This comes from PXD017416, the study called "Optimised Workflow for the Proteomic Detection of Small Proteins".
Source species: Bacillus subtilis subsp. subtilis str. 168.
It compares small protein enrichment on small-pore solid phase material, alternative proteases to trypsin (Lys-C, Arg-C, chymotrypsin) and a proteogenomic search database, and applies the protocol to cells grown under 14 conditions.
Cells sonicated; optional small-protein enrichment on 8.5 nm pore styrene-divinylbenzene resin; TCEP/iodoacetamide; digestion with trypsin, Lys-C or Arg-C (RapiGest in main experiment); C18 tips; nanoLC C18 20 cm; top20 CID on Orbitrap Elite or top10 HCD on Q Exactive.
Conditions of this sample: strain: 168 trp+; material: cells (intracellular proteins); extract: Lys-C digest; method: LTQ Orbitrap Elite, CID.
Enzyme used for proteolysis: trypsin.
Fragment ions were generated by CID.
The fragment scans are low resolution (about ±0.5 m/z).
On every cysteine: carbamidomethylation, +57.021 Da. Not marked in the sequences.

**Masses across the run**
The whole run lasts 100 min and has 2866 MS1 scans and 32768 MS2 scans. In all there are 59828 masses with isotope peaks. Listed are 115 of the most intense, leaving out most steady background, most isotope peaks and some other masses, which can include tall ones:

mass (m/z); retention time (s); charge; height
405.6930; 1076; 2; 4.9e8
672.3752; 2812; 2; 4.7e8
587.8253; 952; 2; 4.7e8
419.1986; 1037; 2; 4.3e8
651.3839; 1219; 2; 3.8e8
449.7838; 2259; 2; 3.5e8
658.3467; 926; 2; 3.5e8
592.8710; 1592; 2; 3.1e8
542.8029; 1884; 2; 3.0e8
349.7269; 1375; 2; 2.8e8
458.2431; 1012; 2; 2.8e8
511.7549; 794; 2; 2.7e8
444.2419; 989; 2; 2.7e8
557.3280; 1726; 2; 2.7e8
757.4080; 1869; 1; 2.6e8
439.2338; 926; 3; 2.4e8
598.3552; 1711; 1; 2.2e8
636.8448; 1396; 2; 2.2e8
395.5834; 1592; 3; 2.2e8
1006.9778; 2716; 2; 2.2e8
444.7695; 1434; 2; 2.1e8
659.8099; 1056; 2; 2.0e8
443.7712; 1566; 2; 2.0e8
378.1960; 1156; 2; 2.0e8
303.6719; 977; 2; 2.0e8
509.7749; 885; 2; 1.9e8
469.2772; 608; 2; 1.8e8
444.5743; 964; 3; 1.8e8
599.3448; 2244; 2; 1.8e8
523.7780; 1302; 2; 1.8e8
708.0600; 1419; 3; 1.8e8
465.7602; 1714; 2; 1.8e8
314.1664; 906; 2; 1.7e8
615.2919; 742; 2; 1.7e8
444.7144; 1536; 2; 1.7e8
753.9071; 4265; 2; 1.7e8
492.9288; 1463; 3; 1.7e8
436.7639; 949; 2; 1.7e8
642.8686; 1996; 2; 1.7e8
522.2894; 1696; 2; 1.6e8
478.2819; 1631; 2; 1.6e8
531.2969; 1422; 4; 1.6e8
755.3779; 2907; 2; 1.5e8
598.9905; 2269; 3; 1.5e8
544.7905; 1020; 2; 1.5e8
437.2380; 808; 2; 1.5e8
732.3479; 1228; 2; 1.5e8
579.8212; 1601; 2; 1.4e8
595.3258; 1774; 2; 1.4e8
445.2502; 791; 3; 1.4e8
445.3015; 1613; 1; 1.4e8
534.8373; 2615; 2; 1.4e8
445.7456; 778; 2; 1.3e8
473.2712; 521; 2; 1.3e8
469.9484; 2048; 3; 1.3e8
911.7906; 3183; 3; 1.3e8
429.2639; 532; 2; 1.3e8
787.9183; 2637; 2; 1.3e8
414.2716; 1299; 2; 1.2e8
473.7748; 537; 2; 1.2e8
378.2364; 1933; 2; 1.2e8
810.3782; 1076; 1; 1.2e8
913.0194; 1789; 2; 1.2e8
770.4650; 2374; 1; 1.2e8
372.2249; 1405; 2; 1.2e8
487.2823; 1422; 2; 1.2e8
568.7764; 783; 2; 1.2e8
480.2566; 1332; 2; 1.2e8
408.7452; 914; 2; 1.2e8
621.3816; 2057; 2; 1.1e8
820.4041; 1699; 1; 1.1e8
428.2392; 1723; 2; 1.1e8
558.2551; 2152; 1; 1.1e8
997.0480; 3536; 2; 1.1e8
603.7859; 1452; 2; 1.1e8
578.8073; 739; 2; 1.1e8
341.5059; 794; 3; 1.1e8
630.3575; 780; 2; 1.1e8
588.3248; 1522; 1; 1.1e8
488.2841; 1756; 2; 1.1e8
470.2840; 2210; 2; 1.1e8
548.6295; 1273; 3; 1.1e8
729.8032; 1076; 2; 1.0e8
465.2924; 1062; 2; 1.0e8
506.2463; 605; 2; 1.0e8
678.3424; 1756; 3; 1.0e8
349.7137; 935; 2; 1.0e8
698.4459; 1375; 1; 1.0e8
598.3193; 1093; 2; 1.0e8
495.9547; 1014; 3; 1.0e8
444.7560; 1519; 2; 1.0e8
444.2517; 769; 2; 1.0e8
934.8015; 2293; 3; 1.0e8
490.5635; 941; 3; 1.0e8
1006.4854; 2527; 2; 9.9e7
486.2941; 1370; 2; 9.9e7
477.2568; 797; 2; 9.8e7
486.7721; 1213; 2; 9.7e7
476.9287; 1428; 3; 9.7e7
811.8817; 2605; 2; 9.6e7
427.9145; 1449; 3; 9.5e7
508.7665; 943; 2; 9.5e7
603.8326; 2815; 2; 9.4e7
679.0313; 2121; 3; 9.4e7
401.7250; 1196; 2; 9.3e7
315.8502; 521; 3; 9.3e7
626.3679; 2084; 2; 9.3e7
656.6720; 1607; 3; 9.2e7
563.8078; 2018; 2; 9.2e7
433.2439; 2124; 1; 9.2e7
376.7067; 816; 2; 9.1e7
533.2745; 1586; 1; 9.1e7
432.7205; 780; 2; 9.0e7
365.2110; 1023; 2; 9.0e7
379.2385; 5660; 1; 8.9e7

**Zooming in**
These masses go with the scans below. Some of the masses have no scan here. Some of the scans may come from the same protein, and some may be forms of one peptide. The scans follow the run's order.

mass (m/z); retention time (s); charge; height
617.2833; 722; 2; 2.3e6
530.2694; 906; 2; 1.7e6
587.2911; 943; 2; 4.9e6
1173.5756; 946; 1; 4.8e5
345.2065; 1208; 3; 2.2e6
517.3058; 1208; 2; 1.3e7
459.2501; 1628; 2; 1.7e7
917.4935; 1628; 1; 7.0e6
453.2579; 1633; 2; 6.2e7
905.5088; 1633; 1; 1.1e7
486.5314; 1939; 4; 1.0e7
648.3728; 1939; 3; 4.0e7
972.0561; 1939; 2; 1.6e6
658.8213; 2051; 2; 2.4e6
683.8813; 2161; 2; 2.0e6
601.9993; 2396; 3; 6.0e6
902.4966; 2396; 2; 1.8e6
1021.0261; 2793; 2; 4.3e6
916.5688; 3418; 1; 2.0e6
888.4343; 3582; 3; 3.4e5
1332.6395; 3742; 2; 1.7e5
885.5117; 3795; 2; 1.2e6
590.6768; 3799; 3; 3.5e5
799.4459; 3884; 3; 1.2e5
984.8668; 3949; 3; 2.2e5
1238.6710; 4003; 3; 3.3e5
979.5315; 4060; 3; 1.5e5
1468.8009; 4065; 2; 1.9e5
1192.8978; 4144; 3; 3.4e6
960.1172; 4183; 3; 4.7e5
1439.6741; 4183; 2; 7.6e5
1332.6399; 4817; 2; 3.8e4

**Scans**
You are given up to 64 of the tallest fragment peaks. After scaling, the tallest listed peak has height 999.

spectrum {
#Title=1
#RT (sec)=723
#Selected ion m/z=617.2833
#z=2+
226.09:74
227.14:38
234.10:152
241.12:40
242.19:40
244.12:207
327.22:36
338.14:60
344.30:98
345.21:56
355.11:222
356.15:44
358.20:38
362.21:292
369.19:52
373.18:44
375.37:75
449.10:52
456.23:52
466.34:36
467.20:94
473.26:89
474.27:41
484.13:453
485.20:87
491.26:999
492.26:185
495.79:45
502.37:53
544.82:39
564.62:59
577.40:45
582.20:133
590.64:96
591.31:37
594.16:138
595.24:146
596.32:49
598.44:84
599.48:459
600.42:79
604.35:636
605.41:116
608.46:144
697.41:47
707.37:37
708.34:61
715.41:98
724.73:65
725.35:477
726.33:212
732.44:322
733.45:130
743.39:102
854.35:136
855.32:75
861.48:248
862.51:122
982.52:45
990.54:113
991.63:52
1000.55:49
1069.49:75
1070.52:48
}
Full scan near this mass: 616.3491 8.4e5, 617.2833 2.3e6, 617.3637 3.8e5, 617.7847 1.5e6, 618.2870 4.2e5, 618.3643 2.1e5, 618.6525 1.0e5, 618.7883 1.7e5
Possible peptides:
1) ENEEQIEQSK [99%]
Protein: Uncharacterized protein YkzI (ykzI, O31719)
Identified fragments:
mz,ion
226.09,b2-18
234.10,y2
244.12,b2
344.30,y3-18
355.11,b3-18
362.21,y3
373.18,b3
473.26,y4-18
484.13,b4-18
491.26,y4
492.26,y4 isotope
495.79,y8^2+
604.35,y5
605.41,y5 isotope
608.46,precursor-18^2+
715.41,y6-17
725.35,b6-18
732.44,y6
733.45,y6 isotope
743.39,b6
854.35,b7-18
861.48,y7
862.51,y7 isotope
982.52,b8-18
990.54,y8
991.63,y8 isotope
1000.55,b8
1069.49,b9-18

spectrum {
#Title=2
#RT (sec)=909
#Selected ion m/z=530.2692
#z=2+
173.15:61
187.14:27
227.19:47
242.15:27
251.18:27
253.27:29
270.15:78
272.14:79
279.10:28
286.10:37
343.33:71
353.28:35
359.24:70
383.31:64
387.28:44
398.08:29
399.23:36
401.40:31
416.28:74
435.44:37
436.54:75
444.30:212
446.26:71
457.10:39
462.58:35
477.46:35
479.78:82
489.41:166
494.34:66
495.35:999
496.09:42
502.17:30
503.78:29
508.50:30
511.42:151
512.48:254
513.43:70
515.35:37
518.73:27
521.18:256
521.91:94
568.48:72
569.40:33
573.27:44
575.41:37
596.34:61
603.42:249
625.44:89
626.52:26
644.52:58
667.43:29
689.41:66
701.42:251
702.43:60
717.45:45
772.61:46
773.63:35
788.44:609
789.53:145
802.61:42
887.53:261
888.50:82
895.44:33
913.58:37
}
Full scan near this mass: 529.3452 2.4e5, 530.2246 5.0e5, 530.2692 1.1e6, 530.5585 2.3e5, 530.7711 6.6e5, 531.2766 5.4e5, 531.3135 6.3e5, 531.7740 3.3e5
Possible peptides:
1) TAVSGADDPVK [99%]
Protein: Thiazole synthase (thiG, O31618)
Identified fragments:
mz,ion
173.15,b2
272.14,b3
343.33,y3
359.24,b4
416.28,b5
444.30,y9^2+
479.78,y10^2+
521.18,precursor-18^2+
573.27,y5
689.41,a8
701.42,y7
702.43,y7 isotope
717.45,b8
788.44,y8
789.53,y8 isotope
887.53,y9
888.50,y9 isotope
895.44,b10-18
913.58,b10

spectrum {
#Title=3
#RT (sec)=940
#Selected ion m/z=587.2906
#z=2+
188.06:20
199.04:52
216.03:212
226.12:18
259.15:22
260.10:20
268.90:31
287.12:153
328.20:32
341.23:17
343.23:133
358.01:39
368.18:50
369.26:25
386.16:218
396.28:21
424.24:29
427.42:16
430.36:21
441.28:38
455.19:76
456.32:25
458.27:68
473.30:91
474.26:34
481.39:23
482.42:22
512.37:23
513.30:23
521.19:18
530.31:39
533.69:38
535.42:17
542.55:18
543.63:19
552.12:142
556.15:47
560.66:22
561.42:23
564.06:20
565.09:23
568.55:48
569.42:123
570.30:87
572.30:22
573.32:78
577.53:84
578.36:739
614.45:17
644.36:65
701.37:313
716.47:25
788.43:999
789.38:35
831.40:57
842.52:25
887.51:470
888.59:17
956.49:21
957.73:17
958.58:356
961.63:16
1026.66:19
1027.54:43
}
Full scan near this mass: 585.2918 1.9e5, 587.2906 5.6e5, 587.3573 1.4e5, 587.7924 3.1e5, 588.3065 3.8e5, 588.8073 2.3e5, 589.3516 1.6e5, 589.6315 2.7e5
Compared with scan 2, the neutral mass is about 114.04 Da heavier. The peaks in common include that scan's y3, y5, y7, y8 and y9. Moved by the same mass: that scan's b2 to 287.12 (b3 here), b3 to 386.16 (b4 here), b4 to 473.30 (b5 here), b5 to 530.31 (b6 here), b8 to 831.40 (b9 here).
Possible peptides:
1) NTAVSGADDPVK [99%]
Protein: Thiazole synthase (thiG, O31618)
Identified fragments:
mz,ion
199.04,b2-17
216.03,b2
259.15,a3
287.12,b3
343.23,y3
368.18,b4-18
386.16,b4
441.28,y4-17
455.19,b5-18
458.27,y4
473.30,b5
474.26,b5 isotope
512.37,b6-18
513.30,b6-17
530.31,b6
573.32,y5
578.36,precursor-18^2+
644.36,y6
701.37,y7
716.47,b8
788.43,y8
789.38,y8 isotope
831.40,b9
887.51,y9
888.59,y9 isotope
958.58,y10
1027.54,b11

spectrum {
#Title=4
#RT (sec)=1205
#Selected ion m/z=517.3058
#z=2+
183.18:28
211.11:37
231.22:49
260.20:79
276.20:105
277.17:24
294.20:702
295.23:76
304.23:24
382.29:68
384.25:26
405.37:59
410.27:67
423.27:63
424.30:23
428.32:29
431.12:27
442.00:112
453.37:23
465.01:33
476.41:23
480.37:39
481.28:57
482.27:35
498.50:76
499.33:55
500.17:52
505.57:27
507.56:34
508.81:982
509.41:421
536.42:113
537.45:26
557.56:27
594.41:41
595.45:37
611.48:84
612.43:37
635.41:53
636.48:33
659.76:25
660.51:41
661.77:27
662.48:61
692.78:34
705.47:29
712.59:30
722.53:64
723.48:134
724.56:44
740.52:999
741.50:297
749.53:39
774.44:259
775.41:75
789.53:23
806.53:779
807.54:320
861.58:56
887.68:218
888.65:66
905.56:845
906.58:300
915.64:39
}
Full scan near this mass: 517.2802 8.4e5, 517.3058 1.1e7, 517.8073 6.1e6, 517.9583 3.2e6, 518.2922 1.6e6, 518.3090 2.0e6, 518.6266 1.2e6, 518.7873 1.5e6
Possible peptides:
1) KVGNVIEFK [99%]
Protein: Uncharacterized protein YkvS (ykvS, O31684)
Identified fragments:
mz,ion
276.20,y2-18
294.20,y2
382.29,b4-17
405.37,y3-18
423.27,y3
424.30,y3 isotope
453.37,y8^2+
480.37,b5-18
481.28,b5-17
498.50,b5
536.42,y4
537.45,y4 isotope
594.41,b6-17
611.48,b6
612.43,b6 isotope
635.41,y5
722.53,b7-18
723.48,b7-17
724.56,b7-17 isotope
740.52,b7
741.50,b7 isotope
749.53,y6
789.53,y7-17
806.53,y7
807.54,y7 isotope
887.68,b8
905.56,y8
906.58,y8 isotope

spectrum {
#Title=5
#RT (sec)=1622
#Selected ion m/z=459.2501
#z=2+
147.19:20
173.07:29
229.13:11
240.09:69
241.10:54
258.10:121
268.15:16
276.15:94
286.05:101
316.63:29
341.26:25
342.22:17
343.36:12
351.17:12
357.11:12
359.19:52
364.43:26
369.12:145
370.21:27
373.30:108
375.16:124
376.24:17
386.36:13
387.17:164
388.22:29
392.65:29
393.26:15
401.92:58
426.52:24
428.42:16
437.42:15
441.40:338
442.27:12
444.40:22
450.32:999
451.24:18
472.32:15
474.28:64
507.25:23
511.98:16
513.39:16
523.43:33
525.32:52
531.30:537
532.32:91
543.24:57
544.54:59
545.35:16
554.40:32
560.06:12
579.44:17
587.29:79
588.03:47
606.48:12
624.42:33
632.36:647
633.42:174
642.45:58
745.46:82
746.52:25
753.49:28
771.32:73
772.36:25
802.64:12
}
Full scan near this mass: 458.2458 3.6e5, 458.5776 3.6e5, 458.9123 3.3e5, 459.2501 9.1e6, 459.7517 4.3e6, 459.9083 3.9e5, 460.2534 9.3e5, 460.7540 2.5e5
Possible peptides:
1) N[Deamidated]GLTGVVEK [99%]
Protein: Uncharacterized protein YkvS (ykvS, O31684)
Identified fragments:
mz,ion
147.19,y1
173.07,b2
258.10,a3 or y2-18
276.15,y2
286.05,b3
316.63,y6^2+
359.19,a4
369.12,b4-18
373.30,y7^2+
375.16,y3
376.24,y3 isotope
387.17,b4
388.22,b4 isotope
401.92,y8^2+
450.32,precursor-18^2+
474.28,y4
525.32,b6-18
531.30,y5
532.32,y5 isotope
543.24,b6
624.42,b7-18
632.36,y6
633.42,y6 isotope
642.45,b7
745.46,y7
746.52,y7 isotope
753.49,b8-18
771.32,b8
772.36,b8 isotope

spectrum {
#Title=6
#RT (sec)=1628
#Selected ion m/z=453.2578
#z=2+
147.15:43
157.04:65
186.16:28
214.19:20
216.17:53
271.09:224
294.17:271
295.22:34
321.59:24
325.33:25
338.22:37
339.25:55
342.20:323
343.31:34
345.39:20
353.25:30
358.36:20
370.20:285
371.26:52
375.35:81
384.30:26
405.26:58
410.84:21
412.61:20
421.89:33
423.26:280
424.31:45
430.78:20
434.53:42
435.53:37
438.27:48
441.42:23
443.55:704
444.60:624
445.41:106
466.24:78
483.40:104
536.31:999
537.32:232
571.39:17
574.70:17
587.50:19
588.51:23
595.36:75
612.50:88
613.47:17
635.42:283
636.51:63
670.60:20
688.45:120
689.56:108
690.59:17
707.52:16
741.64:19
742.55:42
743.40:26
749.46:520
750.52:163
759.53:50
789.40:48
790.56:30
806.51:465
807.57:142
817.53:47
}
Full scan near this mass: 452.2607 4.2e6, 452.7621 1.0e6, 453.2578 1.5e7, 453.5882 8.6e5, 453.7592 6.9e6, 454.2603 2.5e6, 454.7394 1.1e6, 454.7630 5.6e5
Compared with scan 4, this peptide measures about 128.10 Da lighter. The peaks in common include scan 4's y2, y3, y4, y5, y6 and y7. Shifted by that mass: that scan's b5 to 370.20 (b4 here), b6 to 483.40 (b5 here), b7 to 612.50 (b6 here), b8 to 759.53 (b7 here).
Possible peptides:
1) VGNVIEFK [99%]
Protein: Uncharacterized protein YkvS (ykvS, O31684)
Identified fragments:
mz,ion
147.15,y1
157.04,b2
271.09,b3
294.17,y2
353.25,b4-17
370.20,b4
371.26,b4 isotope
375.35,y6^2+
405.26,y3-18
423.26,y3
424.31,y3 isotope
466.24,b5-17
483.40,b5
536.31,y4
537.32,y4 isotope
595.36,b6-17
612.50,b6
613.47,b6 isotope
635.42,y5
636.51,y5 isotope
749.46,y6
750.52,y6 isotope
759.53,b7
789.40,y7-17
790.56,y7-17 isotope
806.51,y7
807.57,y7 isotope

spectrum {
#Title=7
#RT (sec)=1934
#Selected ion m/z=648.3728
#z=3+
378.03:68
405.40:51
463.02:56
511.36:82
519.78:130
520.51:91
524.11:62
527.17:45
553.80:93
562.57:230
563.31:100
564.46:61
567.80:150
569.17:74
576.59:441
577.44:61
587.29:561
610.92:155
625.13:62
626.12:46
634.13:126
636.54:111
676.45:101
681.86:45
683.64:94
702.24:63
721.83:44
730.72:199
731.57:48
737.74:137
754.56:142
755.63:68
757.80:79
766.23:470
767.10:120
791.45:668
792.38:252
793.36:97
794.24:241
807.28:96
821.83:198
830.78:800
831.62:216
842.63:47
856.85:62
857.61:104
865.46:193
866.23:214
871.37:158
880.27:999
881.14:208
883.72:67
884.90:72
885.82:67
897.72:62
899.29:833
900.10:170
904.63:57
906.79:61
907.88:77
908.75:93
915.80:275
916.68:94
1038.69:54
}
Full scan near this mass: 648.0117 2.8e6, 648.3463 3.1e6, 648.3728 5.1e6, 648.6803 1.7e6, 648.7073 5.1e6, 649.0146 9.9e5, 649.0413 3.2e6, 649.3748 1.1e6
Possible peptides:
1) LAVEAGRLSYEAGRIPLK [99%]
Protein: Thiazole synthase (thiG, O31618)
Identified fragments:
mz,ion
567.80,y10^2+
587.29,y16^3+
610.92,y17^3+
683.64,y6
730.72,y13^2+
737.74,b14^2+
754.56,y7
755.63,y7 isotope
766.23,y14^2+
794.24,b15^2+
830.78,y15^2+
842.63,b16^2+
865.46,y8-18
880.27,y16^2+
883.72,y8
899.29,b17^2+
915.80,y17^2+

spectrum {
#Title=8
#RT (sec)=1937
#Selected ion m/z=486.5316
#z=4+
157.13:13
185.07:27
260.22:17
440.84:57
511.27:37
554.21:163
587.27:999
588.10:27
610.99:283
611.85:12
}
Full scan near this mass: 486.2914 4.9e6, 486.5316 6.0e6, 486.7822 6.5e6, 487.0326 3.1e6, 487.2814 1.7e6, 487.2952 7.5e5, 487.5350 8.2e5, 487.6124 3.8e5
Possible peptides:
1) LAVEAGRLSYEAGRIPLK [90%]
Protein: Thiazole synthase (thiG, O31618)
Identified fragments:
mz,ion
157.13,a2
185.07,b2
260.22,y2
511.27,y14^3+
554.21,y15^3+
587.27,y16^3+
610.99,y17^3+

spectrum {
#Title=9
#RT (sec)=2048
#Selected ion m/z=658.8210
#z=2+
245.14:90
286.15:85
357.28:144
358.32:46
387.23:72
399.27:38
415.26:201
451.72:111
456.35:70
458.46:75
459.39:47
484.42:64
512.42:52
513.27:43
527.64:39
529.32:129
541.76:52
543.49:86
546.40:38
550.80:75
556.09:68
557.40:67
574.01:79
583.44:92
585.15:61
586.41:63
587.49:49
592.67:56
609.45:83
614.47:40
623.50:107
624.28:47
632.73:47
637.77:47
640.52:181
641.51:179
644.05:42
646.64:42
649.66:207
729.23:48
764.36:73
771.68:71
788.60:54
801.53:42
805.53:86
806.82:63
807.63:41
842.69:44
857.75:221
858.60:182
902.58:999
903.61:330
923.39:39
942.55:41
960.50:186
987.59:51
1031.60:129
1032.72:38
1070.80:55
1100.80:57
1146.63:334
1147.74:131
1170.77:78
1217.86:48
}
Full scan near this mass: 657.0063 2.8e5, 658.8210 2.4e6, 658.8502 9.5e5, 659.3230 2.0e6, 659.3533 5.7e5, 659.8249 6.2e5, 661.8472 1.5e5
Possible peptides:
1) VADEPFEGDPLK [99%]
Protein: Ferredoxin (fer, P50727)
Identified fragments:
mz,ion
286.15,b3
357.28,y3
358.32,y3 isotope
387.23,a4
415.26,b4
451.72,y8^2+
484.42,a5
529.32,y5
574.01,y10^2+
609.45,y11^2+
649.66,precursor-18^2+
805.53,y7
902.58,y8
903.61,y8 isotope
942.55,b9-18
960.50,b9
1031.60,y9
1032.72,y9 isotope
1146.63,y10
1147.74,y10 isotope
1170.77,b11

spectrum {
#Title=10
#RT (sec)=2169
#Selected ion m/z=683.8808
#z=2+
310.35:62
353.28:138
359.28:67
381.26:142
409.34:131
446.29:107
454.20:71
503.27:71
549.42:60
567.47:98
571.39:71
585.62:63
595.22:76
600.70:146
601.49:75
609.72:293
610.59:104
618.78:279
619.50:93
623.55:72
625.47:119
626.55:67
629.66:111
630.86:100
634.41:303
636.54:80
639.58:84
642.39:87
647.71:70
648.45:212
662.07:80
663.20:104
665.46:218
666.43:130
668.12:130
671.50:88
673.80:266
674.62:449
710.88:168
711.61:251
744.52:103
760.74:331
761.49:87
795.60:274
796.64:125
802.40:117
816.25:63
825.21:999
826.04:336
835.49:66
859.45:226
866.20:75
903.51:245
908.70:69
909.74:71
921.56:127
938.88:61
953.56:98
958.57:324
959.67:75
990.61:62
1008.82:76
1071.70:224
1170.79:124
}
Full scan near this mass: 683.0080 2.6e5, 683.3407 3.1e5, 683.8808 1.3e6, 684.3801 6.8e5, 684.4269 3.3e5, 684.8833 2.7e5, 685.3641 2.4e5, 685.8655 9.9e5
Possible peptides:
1) VPVIVDAGIGSPKD [99%]
Protein: Thiazole synthase (thiG, O31618)
Identified fragments:
mz,ion
359.28,y3
381.26,a4
409.34,b4
446.29,y4
503.27,y5
623.55,b6
634.41,y13^2+
674.62,precursor-18^2+
744.52,y8
859.45,y9
903.51,b10-18
921.56,b10
958.57,y10
959.67,y10 isotope
990.61,b11-18
1008.82,b11
1071.70,y11
1170.79,y12

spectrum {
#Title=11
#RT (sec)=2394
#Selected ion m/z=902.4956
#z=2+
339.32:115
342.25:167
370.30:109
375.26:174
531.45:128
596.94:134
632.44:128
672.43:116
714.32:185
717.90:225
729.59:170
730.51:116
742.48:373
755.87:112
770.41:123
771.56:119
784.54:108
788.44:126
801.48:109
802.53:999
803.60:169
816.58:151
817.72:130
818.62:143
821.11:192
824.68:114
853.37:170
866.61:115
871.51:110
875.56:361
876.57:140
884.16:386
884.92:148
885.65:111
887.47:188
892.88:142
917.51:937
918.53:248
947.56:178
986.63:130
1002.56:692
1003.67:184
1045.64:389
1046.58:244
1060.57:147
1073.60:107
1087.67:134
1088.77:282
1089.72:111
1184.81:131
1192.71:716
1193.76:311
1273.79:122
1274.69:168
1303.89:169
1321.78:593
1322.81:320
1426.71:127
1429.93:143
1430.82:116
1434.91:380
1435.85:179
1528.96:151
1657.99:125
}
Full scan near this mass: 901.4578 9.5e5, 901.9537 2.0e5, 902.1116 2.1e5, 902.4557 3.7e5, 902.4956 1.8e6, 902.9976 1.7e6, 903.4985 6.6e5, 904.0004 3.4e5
Against scan 5, the neutral mass is about 886.49 Da heavier. Shared peaks include that scan's y3, y5 and y6. Shifted by that mass: that scan's b4 to 1273.79 (b12 here), b6 to 1429.93 (b14 here), b7 to 1528.96 (b15 here), b8 to 1657.99 (b16 here).
Possible peptides:
1) VGNVIEFKN[Deamidated]GLTGVVEK [99%]
Protein: Uncharacterized protein YkvS (ykvS, O31684)
Identified fragments:
mz,ion
342.25,a4
370.30,b4
375.26,y3
531.45,y5
596.94,y11^2+
632.44,y6
717.90,y13^2+
742.48,b7-17
784.54,y8-18
802.53,y8
803.60,y8 isotope
824.68,y15^2+
887.47,b8
917.51,y9
918.53,y9 isotope
1002.56,b9
1003.67,b9 isotope
1045.64,y10
1046.58,y10 isotope
1192.71,y11
1193.76,y11 isotope
1273.79,b12
1321.78,y12
1322.81,y12 isotope
1429.93,b14
1430.82,b14 isotope
1434.91,y13
1435.85,y13 isotope
1528.96,b15
1657.99,b16

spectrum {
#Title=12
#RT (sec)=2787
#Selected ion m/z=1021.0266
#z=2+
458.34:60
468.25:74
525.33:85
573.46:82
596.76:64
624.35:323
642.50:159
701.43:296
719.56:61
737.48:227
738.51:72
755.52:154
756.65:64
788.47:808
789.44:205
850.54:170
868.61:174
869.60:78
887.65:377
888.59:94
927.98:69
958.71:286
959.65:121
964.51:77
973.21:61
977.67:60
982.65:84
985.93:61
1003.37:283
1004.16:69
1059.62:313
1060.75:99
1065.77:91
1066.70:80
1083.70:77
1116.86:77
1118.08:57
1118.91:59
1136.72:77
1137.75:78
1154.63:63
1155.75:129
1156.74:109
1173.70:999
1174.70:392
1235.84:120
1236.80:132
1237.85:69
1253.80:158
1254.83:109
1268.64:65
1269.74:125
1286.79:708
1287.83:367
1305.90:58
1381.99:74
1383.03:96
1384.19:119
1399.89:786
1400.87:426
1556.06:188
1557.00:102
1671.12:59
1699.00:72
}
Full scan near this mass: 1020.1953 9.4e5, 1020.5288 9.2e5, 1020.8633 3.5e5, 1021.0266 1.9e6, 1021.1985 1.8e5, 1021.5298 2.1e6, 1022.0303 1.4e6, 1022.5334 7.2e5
Against scan 3, the neutral mass is about 867.47 Da heavier. Shared peaks include scan 3's y5, y7, y8, y9 and y10. Shifted by that mass: that scan's b2 to 1083.70 (b11 here), b3 to 1154.63 (b12 here), b4 to 1253.80 (b13 here), b9 to 1699.00 (b18 here).
Possible peptides:
1) ELGADGVLLNTAVSGADDPVK [99%]
Protein: Thiazole synthase (thiG, O31618)
Identified fragments:
mz,ion
468.25,b5-18
525.33,b6-18
573.46,y5
624.35,b7-18
642.50,b7
701.43,y7
737.48,b8-18
755.52,b8
756.65,b8 isotope
788.47,y8
789.44,y8 isotope
850.54,b9-18
868.61,b9
887.65,y9
888.59,y9 isotope
958.71,y10
959.65,y10 isotope
964.51,b10-18
982.65,b10
1059.62,y11
1060.75,y11 isotope
1065.77,b11-18
1083.70,b11
1136.72,b12-18
1137.75,b12-17
1154.63,b12
1155.75,y12-18
1156.74,y12-18 isotope
1173.70,y12
1174.70,y12 isotope
1235.84,b13-18
1236.80,b13-17
1237.85,b13-17 isotope
1253.80,b13
1254.83,b13 isotope
1268.64,y13-18
1269.74,y13-17
1286.79,y13
1287.83,y13 isotope
1381.99,y14-18
1399.89,y14
1400.87,y14 isotope
1556.06,y16
1557.00,y16 isotope
1671.12,y17
1699.00,b18

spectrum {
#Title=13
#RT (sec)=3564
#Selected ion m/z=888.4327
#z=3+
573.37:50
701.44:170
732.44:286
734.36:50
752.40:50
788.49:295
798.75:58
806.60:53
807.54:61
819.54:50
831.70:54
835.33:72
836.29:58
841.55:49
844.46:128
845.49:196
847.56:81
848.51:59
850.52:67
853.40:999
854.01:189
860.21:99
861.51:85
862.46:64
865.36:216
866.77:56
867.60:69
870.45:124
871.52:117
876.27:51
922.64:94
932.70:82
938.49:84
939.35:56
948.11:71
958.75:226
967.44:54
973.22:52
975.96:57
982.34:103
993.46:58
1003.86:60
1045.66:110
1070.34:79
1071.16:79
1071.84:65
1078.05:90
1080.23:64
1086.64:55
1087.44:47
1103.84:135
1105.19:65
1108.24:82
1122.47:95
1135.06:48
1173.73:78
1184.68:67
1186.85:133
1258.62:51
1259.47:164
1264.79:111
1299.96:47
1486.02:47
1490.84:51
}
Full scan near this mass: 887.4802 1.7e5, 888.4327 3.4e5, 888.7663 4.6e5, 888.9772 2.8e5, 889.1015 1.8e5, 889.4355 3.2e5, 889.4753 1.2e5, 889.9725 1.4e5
Compared with scan 12, the neutral mass is about 622.24 Da heavier. Shared peaks include scan 12's y5, y7, y8, y10 and y12. Moved by the same mass: that scan's b7 to 1264.79 (b13 here), b9 to 1490.84 (b15 here).
Possible peptides:
1) DAAYAMELGADGVLLNTAVSGADDPVK [99%]
Protein: Thiazole synthase (thiG, O31618)
Identified fragments:
mz,ion
573.37,y5
701.44,y7
734.36,b7-18
752.40,b7
788.49,y8
844.46,b17-18^2+
847.56,b8-18
853.40,b17^2+
865.36,b8
870.45,y9-17
922.64,b9
938.49,b19^2+
958.75,y10
982.34,b20^2+
993.46,b10
1086.64,y22^2+
1103.84,b23^2+
1122.47,y23^2+
1173.73,y12
1259.47,b26^2+
1264.79,b13
1490.84,b15

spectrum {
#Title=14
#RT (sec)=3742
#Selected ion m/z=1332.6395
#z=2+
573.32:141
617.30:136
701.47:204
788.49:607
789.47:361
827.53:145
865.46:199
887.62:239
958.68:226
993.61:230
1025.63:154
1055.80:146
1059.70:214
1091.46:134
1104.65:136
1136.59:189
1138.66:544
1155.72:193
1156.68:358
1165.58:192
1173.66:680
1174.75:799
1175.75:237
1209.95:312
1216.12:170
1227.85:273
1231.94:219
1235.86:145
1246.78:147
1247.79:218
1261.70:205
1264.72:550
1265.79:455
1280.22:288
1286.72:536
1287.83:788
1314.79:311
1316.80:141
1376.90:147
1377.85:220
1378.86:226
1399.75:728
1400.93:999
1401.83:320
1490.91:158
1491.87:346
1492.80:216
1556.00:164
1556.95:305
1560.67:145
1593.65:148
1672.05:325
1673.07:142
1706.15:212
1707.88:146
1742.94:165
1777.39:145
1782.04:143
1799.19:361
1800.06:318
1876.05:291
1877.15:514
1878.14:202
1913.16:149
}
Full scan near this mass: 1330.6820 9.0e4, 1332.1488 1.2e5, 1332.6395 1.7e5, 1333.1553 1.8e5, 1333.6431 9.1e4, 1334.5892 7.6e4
Relative to scan 13, the neutral mass is about 0.99 Da heavier. The peaks in common include scan 13's b8, b10, b13, b15, y5, y7, y8 and y10.
Possible peptides:
1) DAAYAMELGADGVLLN[Deamidated]TAVSGADDPVK [70%]
2) DAAYAMELGADGVLLNTAVSGADDPVK with an M+1 precursor [5%]
3) other [25%]
Either deamidation, or the instrument picked a heavier isotope.
Protein: Thiazole synthase (thiG, O31618), if the peptide is right
Identified fragments (first sequence):
mz,ion
573.32,y5
701.47,y7
788.49,y8
789.47,y8 isotope
827.53,y17-18^2+
865.46,b8
887.62,y9
958.68,y10
993.61,b10
1059.70,y11
1156.68,y12-18
1165.58,b12
1174.75,y12
1175.75,y12 isotope
1246.78,b13-18
1264.72,b13
1265.79,b13 isotope
1287.83,y13
1377.85,b14
1378.86,b14 isotope
1400.93,y14
1401.83,y14 isotope
1490.91,b15
1556.95,y16
1672.05,y17
1673.07,y17 isotope
1742.94,y18
1782.04,y19-18
1800.06,y19
1877.15,b19
1878.14,b19 isotope
1913.16,y20

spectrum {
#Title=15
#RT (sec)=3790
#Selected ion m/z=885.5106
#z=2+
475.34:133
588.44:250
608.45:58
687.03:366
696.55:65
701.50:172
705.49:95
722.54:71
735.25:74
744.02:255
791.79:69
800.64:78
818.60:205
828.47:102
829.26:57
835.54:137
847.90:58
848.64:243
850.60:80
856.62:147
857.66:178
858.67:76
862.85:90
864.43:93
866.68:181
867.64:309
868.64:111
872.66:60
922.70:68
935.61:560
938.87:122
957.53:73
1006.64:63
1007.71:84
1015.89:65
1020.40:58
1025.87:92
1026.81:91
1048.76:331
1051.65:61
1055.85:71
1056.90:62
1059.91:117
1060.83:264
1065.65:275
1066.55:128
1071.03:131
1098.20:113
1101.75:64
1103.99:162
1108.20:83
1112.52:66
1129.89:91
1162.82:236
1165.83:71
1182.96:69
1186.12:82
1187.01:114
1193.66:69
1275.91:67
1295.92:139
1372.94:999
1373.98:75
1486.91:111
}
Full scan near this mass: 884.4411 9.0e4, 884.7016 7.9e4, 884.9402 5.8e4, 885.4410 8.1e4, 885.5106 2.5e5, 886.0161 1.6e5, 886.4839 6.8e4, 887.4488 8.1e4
Possible peptides:
1) GILNPLNLSFIIEQAK [99%]
Protein: Thiazole synthase (thiG, O31618)
Identified fragments:
mz,ion
475.34,y4
588.44,y5
608.45,b6
687.03,y12^2+
701.50,y6
705.49,b7-17
722.54,b7
744.02,y13^2+
800.64,y14^2+
818.60,b8-17
835.54,b8
848.64,y7
922.70,b9
935.61,y8
1048.76,y9
1051.65,b10-18
1162.82,y10
1165.83,b11-17
1182.96,b11
1275.91,y11
1295.92,b12
1372.94,y12
1373.98,y12 isotope
1486.91,y13

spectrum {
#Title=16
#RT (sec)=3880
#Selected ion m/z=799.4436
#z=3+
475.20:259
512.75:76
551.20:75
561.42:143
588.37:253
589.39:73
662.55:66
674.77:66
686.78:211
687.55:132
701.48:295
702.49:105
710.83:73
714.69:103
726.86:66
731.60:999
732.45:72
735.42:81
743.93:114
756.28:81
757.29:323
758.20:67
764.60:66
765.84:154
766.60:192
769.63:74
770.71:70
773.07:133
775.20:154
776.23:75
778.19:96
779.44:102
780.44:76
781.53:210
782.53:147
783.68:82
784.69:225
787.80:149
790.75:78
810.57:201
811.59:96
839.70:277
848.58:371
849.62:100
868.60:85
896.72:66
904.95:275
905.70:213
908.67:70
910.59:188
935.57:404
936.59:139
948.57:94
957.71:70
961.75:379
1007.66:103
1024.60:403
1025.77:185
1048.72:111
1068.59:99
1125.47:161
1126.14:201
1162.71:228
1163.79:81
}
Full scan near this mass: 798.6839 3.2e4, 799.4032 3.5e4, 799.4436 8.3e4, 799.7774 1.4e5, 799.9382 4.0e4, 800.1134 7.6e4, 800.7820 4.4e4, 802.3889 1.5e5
Relative to scan 15, the neutral mass is about 626.30 Da heavier. Recurring here: that scan's y4, y5, y6, y7, y8, y9, y10 and y13^2+.
Possible peptides:
1) SPIGSGQGILNPLNLSFIIEQAK [90%]
Protein: Thiazole synthase (thiG, O31618)
Identified fragments:
mz,ion
475.20,y4
512.75,b11^2+
561.42,b12^2+
588.37,y5
589.39,y5 isotope
701.48,y6
702.49,y6 isotope
731.60,b15^2+
743.93,y13^2+
775.20,b16^2+
779.44,b9-18
839.70,b17-18^2+
848.58,y7
849.62,y7 isotope
904.95,b18^2+
910.59,b10
935.57,y8
936.59,y8 isotope
961.75,b19^2+
1024.60,b11
1025.77,b11 isotope
1048.72,y9
1162.71,y10
1163.79,y10 isotope

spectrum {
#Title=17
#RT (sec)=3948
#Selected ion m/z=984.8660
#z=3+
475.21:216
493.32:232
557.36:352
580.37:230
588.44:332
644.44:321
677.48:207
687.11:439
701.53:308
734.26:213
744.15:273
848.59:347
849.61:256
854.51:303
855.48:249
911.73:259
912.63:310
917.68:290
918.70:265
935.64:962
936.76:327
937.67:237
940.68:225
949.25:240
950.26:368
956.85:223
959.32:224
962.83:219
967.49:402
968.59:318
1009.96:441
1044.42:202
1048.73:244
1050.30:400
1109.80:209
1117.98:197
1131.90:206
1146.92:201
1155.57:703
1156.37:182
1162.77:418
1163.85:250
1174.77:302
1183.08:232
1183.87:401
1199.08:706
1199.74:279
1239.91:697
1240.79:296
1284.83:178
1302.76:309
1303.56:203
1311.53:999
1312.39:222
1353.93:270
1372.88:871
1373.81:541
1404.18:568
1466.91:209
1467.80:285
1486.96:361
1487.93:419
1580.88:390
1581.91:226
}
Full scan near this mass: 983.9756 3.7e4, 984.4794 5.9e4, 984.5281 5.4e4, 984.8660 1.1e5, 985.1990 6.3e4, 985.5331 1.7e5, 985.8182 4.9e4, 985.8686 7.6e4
Relative to scan 16, this peptide measures about 556.27 Da heavier. Recurring here: scan 16's y4, y5, y6, y7, y8, y9, y10 and y13^2+. Shifted by that mass, divided by the ion's charge: that scan's b10 to 1466.91 (b16 here), b11 to 1580.88 (b17 here), b15^2+ to 1009.96 (b21^2+ here), b19^2+ to 1239.91 (b25^2+ here).
Possible peptides:
1) AIM[Oxidation]PGASPIGSGQGILNPLNLSFIIEQAK [95%]
Protein: Thiazole synthase (thiG, O31618)
Identified fragments:
mz,ion
475.21,y4
557.36,b6
588.44,y5
644.44,b7
677.48,b15^2+
687.11,y12^2+
701.53,y6
734.26,b16^2+
744.15,y13^2+
848.59,y7
854.51,b9
917.68,y8-18
935.64,y8
936.76,y8 isotope
940.68,y17-18^2+
1009.96,b21^2+
1044.42,b22-18^2+
1048.73,y9
1050.30,y20^2+
1155.57,y22^2+
1162.77,y10
1163.85,y10 isotope
1199.08,y23^2+
1239.91,b25^2+
1311.53,y26^2+
1353.93,b15
1372.88,y12
1373.81,y12 isotope
1404.18,b28^2+
1466.91,b16
1486.96,y13
1487.93,y13 isotope
1580.88,b17
1581.91,b17 isotope

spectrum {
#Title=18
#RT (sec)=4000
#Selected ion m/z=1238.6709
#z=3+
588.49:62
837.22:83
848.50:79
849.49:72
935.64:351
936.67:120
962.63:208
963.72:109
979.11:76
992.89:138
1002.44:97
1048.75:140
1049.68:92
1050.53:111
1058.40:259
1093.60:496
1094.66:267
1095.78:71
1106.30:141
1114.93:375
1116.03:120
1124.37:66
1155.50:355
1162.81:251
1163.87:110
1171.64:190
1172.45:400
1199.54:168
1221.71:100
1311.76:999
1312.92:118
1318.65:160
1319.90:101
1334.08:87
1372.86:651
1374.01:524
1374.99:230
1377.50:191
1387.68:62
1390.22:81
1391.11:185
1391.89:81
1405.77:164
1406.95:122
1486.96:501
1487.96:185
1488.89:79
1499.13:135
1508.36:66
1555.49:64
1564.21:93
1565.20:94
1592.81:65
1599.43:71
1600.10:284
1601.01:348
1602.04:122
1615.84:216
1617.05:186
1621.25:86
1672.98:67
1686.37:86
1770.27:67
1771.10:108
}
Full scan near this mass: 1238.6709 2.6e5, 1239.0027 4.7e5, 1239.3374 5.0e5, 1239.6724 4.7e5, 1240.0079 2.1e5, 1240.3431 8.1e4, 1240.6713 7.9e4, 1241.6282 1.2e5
Relative to scan 16, this peptide measures about 1317.68 Da heavier. Recurring here: scan 16's y5, y7, y8, y9 and y10. Shifted by that mass, divided by the ion's charge: scan 16's b11^2+ to 1171.64 (b24^2+ here), b15^2+ to 1390.22 (b28^2+ here), b18^2+ to 1564.21 (b31^2+ here).
Possible peptides:
1) LEELGVHAIMPGASPIGSGQGILNPLNLSFIIEQAK [90%]
Protein: Thiazole synthase (thiG, O31618)
Identified fragments:
mz,ion
588.49,y5
837.22,b17^2+
848.50,y7
935.64,y8
936.67,y8 isotope
962.63,b9
963.72,b9 isotope
1048.75,y9
1049.68,y9 isotope
1050.53,y20^2+
1058.40,b22^2+ or y31^3+
1093.60,b10
1094.66,b10 isotope
1114.93,b23^2+
1155.50,y22^2+
1162.81,y10
1163.87,y10 isotope
1171.64,b24^2+
1318.65,b13
1334.08,b27^2+
1372.86,y12
1374.01,y12 isotope
1387.68,b14-18
1390.22,b28^2+
1405.77,b14
1406.95,b14 isotope
1486.96,y13
1487.96,y13 isotope
1564.21,b31^2+
1600.10,y14
1601.01,y14 isotope
1615.84,b16 or y32^2+
1672.98,b17
1770.27,y16

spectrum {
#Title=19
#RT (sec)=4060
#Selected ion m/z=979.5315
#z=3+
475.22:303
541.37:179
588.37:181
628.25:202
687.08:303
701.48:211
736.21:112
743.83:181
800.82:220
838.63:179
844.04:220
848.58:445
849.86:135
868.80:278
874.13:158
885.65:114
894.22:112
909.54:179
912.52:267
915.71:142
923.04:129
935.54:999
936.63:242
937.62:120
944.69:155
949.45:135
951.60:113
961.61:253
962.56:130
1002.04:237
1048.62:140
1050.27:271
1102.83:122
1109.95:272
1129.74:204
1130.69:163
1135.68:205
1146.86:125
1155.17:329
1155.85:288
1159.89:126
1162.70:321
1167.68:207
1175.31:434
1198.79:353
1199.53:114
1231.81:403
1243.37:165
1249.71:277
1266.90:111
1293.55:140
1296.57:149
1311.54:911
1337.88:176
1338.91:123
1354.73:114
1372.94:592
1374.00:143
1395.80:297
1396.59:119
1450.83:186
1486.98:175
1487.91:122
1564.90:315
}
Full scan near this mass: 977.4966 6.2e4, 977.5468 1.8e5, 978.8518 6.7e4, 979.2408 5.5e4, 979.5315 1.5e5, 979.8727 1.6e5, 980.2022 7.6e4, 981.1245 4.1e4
Relative to scan 17, the neutral mass is about 16.00 Da lighter. Shared peaks include that scan's y10, y12, y12^2+, y13, y20^2+, y22^2+, y23^2+ and y26^2+. Shifted by that mass: that scan's b6 to 541.37, b7 to 628.25, b9 to 838.63, b15 to 1337.88, b16 to 1450.83.
Possible peptides:
1) AIMPGASPIGSGQGILNPLNLSFIIEQAK [99%]
Protein: Thiazole synthase (thiG, O31618)
Identified fragments:
mz,ion
475.22,y4
541.37,b6
588.37,y5
628.25,b7
687.08,y12^2+
701.48,y6
800.82,y14^2+
838.63,b9
848.58,y7
885.65,y16^2+
935.54,y8
936.63,y8 isotope
949.45,y17^2+
1048.62,y9
1050.27,y20^2+
1155.17,y22^2+
1162.70,y10
1167.68,b13
1175.31,b24^2+
1198.79,y23^2+
1231.81,b25^2+
1296.57,b26^2+
1311.54,y26^2+
1337.88,b15
1338.91,b15 isotope
1372.94,y12
1374.00,y12 isotope
1395.80,b28^2+
1450.83,b16
1486.98,y13
1487.91,y13 isotope
1564.90,b17

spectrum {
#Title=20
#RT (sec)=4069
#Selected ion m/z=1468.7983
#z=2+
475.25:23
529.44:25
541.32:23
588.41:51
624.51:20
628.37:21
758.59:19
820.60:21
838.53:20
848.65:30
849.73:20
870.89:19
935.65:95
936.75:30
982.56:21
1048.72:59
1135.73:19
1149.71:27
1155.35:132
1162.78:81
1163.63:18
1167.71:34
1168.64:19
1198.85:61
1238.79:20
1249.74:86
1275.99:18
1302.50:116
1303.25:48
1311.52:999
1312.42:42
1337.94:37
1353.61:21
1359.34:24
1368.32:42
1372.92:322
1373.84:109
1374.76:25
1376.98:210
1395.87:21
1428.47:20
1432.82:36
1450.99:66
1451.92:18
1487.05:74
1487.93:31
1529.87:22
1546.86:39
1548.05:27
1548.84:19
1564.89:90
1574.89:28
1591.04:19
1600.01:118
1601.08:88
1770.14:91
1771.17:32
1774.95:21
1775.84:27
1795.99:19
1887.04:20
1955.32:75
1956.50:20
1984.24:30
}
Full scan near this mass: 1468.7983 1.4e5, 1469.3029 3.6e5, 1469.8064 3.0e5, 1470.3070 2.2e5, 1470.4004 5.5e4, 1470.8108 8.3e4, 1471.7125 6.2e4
Same neutral mass as scan 19, in a different charge state and at about the same time. The peaks in common include scan 19's y8, y9, y10, y12, y13, y22^2+, y23^2+ and y26^2+.
Possible peptides:
1) AIMPGASPIGSGQGILNPLNLSFIIEQAK [99%]
Protein: Thiazole synthase (thiG, O31618)
Identified fragments:
mz,ion
475.25,y4
541.32,b6
588.41,y5
628.37,b7
820.60,b9-18
838.53,b9
848.65,y7
849.73,y7 isotope
935.65,y8
936.75,y8 isotope
982.56,b11
1048.72,y9
1149.71,b13-18
1155.35,y22^2+
1162.78,y10
1163.63,y10 isotope
1167.71,b13
1168.64,b13 isotope
1198.85,y23^2+
1302.50,y26-18^2+
1311.52,y26^2+
1337.94,b15
1372.92,y12
1373.84,y12 isotope
1376.98,y27^2+
1432.82,b16-18
1450.99,b16
1451.92,b16 isotope
1487.05,y13
1487.93,y13 isotope
1546.86,b17-18
1564.89,b17
1600.01,y14
1601.08,y14 isotope
1770.14,y16
1771.17,y16 isotope
1774.95,b19
1775.84,b19 isotope
1955.32,y18
1956.50,y18 isotope
1984.24,b21-18

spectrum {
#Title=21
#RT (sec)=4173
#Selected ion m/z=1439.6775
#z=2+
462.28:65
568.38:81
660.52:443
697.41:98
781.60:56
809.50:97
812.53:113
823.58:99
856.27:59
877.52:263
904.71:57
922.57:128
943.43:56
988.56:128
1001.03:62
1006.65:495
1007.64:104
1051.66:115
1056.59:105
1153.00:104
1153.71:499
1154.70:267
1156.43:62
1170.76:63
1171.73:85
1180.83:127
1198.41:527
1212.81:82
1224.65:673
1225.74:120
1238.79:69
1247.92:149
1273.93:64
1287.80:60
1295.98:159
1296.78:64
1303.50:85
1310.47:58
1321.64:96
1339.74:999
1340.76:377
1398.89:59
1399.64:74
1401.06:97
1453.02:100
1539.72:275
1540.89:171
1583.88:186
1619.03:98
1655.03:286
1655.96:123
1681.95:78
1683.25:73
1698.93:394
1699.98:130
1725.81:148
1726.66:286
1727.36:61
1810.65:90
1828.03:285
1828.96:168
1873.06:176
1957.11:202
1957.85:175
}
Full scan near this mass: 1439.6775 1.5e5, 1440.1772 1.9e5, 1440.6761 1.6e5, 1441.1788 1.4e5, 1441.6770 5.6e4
Possible peptides:
1) GVVEVPEVLEEDMIDAFEGCPTDSIK [99%]
Protein: Ferredoxin (fer, P50727)
Identified fragments:
mz,ion
462.28,y4
660.52,y6
781.60,a8
809.50,b8
877.52,y8
904.71,b9-18
922.57,b9
988.56,y9-18
1006.65,y9
1007.64,y9 isotope
1051.66,b10
1153.71,y10
1154.70,y10 isotope
1180.83,b11
1198.41,y21^2+
1224.65,y11
1225.74,y11 isotope
1238.79,y22-18^2+
1247.92,y22^2+
1295.98,b12
1296.78,b12 isotope
1303.50,y23-18^2+
1321.64,y12-18
1339.74,y12
1340.76,y12 isotope
1398.89,a13
1453.02,y13
1539.72,b14
1540.89,b14 isotope
1583.88,y14
1655.03,b15
1655.96,b15 isotope
1681.95,y15-17
1698.93,y15
1699.98,y15 isotope
1725.81,b16
1828.03,y16
1828.96,y16 isotope
1873.06,b17
1957.11,y17

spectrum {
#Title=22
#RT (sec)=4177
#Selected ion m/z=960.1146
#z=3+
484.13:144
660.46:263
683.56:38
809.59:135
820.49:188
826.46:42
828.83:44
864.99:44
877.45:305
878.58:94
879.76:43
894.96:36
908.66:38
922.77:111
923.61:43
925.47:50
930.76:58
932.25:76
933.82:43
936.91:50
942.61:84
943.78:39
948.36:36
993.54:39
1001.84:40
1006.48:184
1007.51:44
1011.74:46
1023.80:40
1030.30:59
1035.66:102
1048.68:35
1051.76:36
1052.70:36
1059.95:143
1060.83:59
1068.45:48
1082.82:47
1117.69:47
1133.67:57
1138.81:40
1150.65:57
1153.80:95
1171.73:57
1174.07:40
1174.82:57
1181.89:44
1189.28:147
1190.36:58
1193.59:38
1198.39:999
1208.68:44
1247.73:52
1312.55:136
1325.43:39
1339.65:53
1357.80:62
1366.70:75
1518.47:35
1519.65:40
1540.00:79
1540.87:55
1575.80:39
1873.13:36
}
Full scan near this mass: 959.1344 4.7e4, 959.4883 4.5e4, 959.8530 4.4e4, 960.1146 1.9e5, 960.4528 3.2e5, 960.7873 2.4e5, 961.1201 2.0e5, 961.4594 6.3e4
The same neutral mass as scan 21, in a different charge state and at about the same time. Recurring here: scan 21's b17, y6, y8, y9, y10, y12, y21^2+ and y22^2+.
Possible peptides:
1) GVVEVPEVLEEDMIDAFEGCPTDSIK [90%]
Protein: Ferredoxin (fer, P50727)
Identified fragments:
mz,ion
484.13,b5
660.46,y6
809.59,b8
820.49,y7
877.45,y8
878.58,y8 isotope
922.77,b9
923.61,b9 isotope
1001.84,b18^2+
1006.48,y9
1007.51,y9 isotope
1030.30,b19^2+
1035.66,y18^2+
1051.76,b10
1153.80,y10
1189.28,y21-18^2+
1198.39,y21^2+
1247.73,y22^2+
1312.55,y23^2+
1339.65,y12
1357.80,b25-18^2+
1366.70,b25^2+
1540.00,b14
1540.87,b14 isotope
1873.13,b17

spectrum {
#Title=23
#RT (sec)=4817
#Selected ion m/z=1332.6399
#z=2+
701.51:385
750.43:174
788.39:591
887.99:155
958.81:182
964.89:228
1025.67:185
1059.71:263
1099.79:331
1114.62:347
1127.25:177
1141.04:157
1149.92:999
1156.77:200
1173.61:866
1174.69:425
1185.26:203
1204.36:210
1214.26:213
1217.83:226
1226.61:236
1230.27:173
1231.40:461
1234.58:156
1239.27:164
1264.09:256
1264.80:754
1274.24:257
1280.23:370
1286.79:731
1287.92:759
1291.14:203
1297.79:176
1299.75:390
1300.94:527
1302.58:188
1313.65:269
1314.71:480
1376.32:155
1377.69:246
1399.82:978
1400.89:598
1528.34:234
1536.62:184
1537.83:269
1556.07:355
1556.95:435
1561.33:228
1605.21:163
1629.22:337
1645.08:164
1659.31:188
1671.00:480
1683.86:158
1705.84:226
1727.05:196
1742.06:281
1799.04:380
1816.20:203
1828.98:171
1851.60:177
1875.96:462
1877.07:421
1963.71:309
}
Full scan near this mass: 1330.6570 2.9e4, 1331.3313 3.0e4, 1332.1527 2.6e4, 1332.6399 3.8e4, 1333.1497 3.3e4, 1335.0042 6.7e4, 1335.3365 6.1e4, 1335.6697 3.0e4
Possible peptides:
1) DAAYAMELGADGVLLNTAVSGADDPVK with an M+1 precursor [90%]
Protein: Thiazole synthase (thiG, O31618)
Identified fragments:
mz,ion
701.51,y7
788.39,y8
958.81,y10
1059.71,y11
1156.77,y12-17
1173.61,y12
1174.69,y12 isotope
1239.27,y25^2+
1264.80,b13
1286.79,y13
1377.69,b14
1399.82,y14
1400.89,y14 isotope
1556.07,y16
1671.00,y17
1705.84,b17
1742.06,y18
1799.04,y19
1875.96,b19
1877.07,b19 isotope

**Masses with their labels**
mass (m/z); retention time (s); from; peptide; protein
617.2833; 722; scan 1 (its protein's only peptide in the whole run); ENEEQIEQSK; ykzI (rests on one peptide)
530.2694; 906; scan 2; TAVSGADDPVK; thiG
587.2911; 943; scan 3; NTAVSGADDPVK; thiG
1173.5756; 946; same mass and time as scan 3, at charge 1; NTAVSGADDPVK; thiG
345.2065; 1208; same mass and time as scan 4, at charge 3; KVGNVIEFK; ykvS
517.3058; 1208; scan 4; KVGNVIEFK; ykvS
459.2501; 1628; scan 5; N[Deamidated]GLTGVVEK; ykvS
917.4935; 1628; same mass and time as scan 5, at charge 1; N[Deamidated]GLTGVVEK; ykvS
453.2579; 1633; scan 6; VGNVIEFK; ykvS
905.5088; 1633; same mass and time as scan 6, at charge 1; VGNVIEFK; ykvS
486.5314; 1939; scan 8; LAVEAGRLSYEAGRIPLK; thiG
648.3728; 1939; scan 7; LAVEAGRLSYEAGRIPLK; thiG
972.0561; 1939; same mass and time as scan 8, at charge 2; LAVEAGRLSYEAGRIPLK; thiG
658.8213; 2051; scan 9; VADEPFEGDPLK; fer
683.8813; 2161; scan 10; VPVIVDAGIGSPKD; thiG
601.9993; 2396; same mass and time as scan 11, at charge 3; VGNVIEFKN[Deamidated]GLTGVVEK; ykvS
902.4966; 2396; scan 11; VGNVIEFKN[Deamidated]GLTGVVEK; ykvS
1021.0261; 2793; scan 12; ELGADGVLLNTAVSGADDPVK; thiG
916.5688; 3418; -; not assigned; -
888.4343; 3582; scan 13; DAAYAMELGADGVLLNTAVSGADDPVK; thiG
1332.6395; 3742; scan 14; DAAYAMELGADGVLLN[Deamidated]TAVSGADDPVK (uncertain); thiG, if the peptide is right
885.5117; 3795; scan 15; GILNPLNLSFIIEQAK; thiG
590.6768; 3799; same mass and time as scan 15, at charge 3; GILNPLNLSFIIEQAK; thiG
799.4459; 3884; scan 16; SPIGSGQGILNPLNLSFIIEQAK; thiG
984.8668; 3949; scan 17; AIM[Oxidation]PGASPIGSGQGILNPLNLSFIIEQAK; thiG
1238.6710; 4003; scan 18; LEELGVHAIMPGASPIGSGQGILNPLNLSFIIEQAK; thiG
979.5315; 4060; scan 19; AIMPGASPIGSGQGILNPLNLSFIIEQAK; thiG
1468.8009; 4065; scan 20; AIMPGASPIGSGQGILNPLNLSFIIEQAK; thiG
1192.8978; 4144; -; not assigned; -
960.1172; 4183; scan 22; GVVEVPEVLEEDMIDAFEGCPTDSIK; fer
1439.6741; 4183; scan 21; GVVEVPEVLEEDMIDAFEGCPTDSIK; fer
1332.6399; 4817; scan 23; DAAYAMELGADGVLLNTAVSGADDPVK with an M+1 precursor; thiG

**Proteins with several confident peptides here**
- Scans 2, 3, 7, 8, 10, 12, 13, 15, 16, 17, 18, 19, 20 and 23: 10 peptides of Thiazole synthase (thiG, O31618). These scans cover residues 143-218 and 225-242 of its 256 residues. Scan 14 may belong here too.
- Scans 4, 5, 6 and 11: 4 peptides of Uncharacterized protein YkvS (ykvS, O31684). These scans cover residues 5-22 of its 61 residues.
- Scans 9, 21 and 22: 2 peptides of Ferredoxin (fer, P50727). These scans cover residues 43-80 of its 82 residues.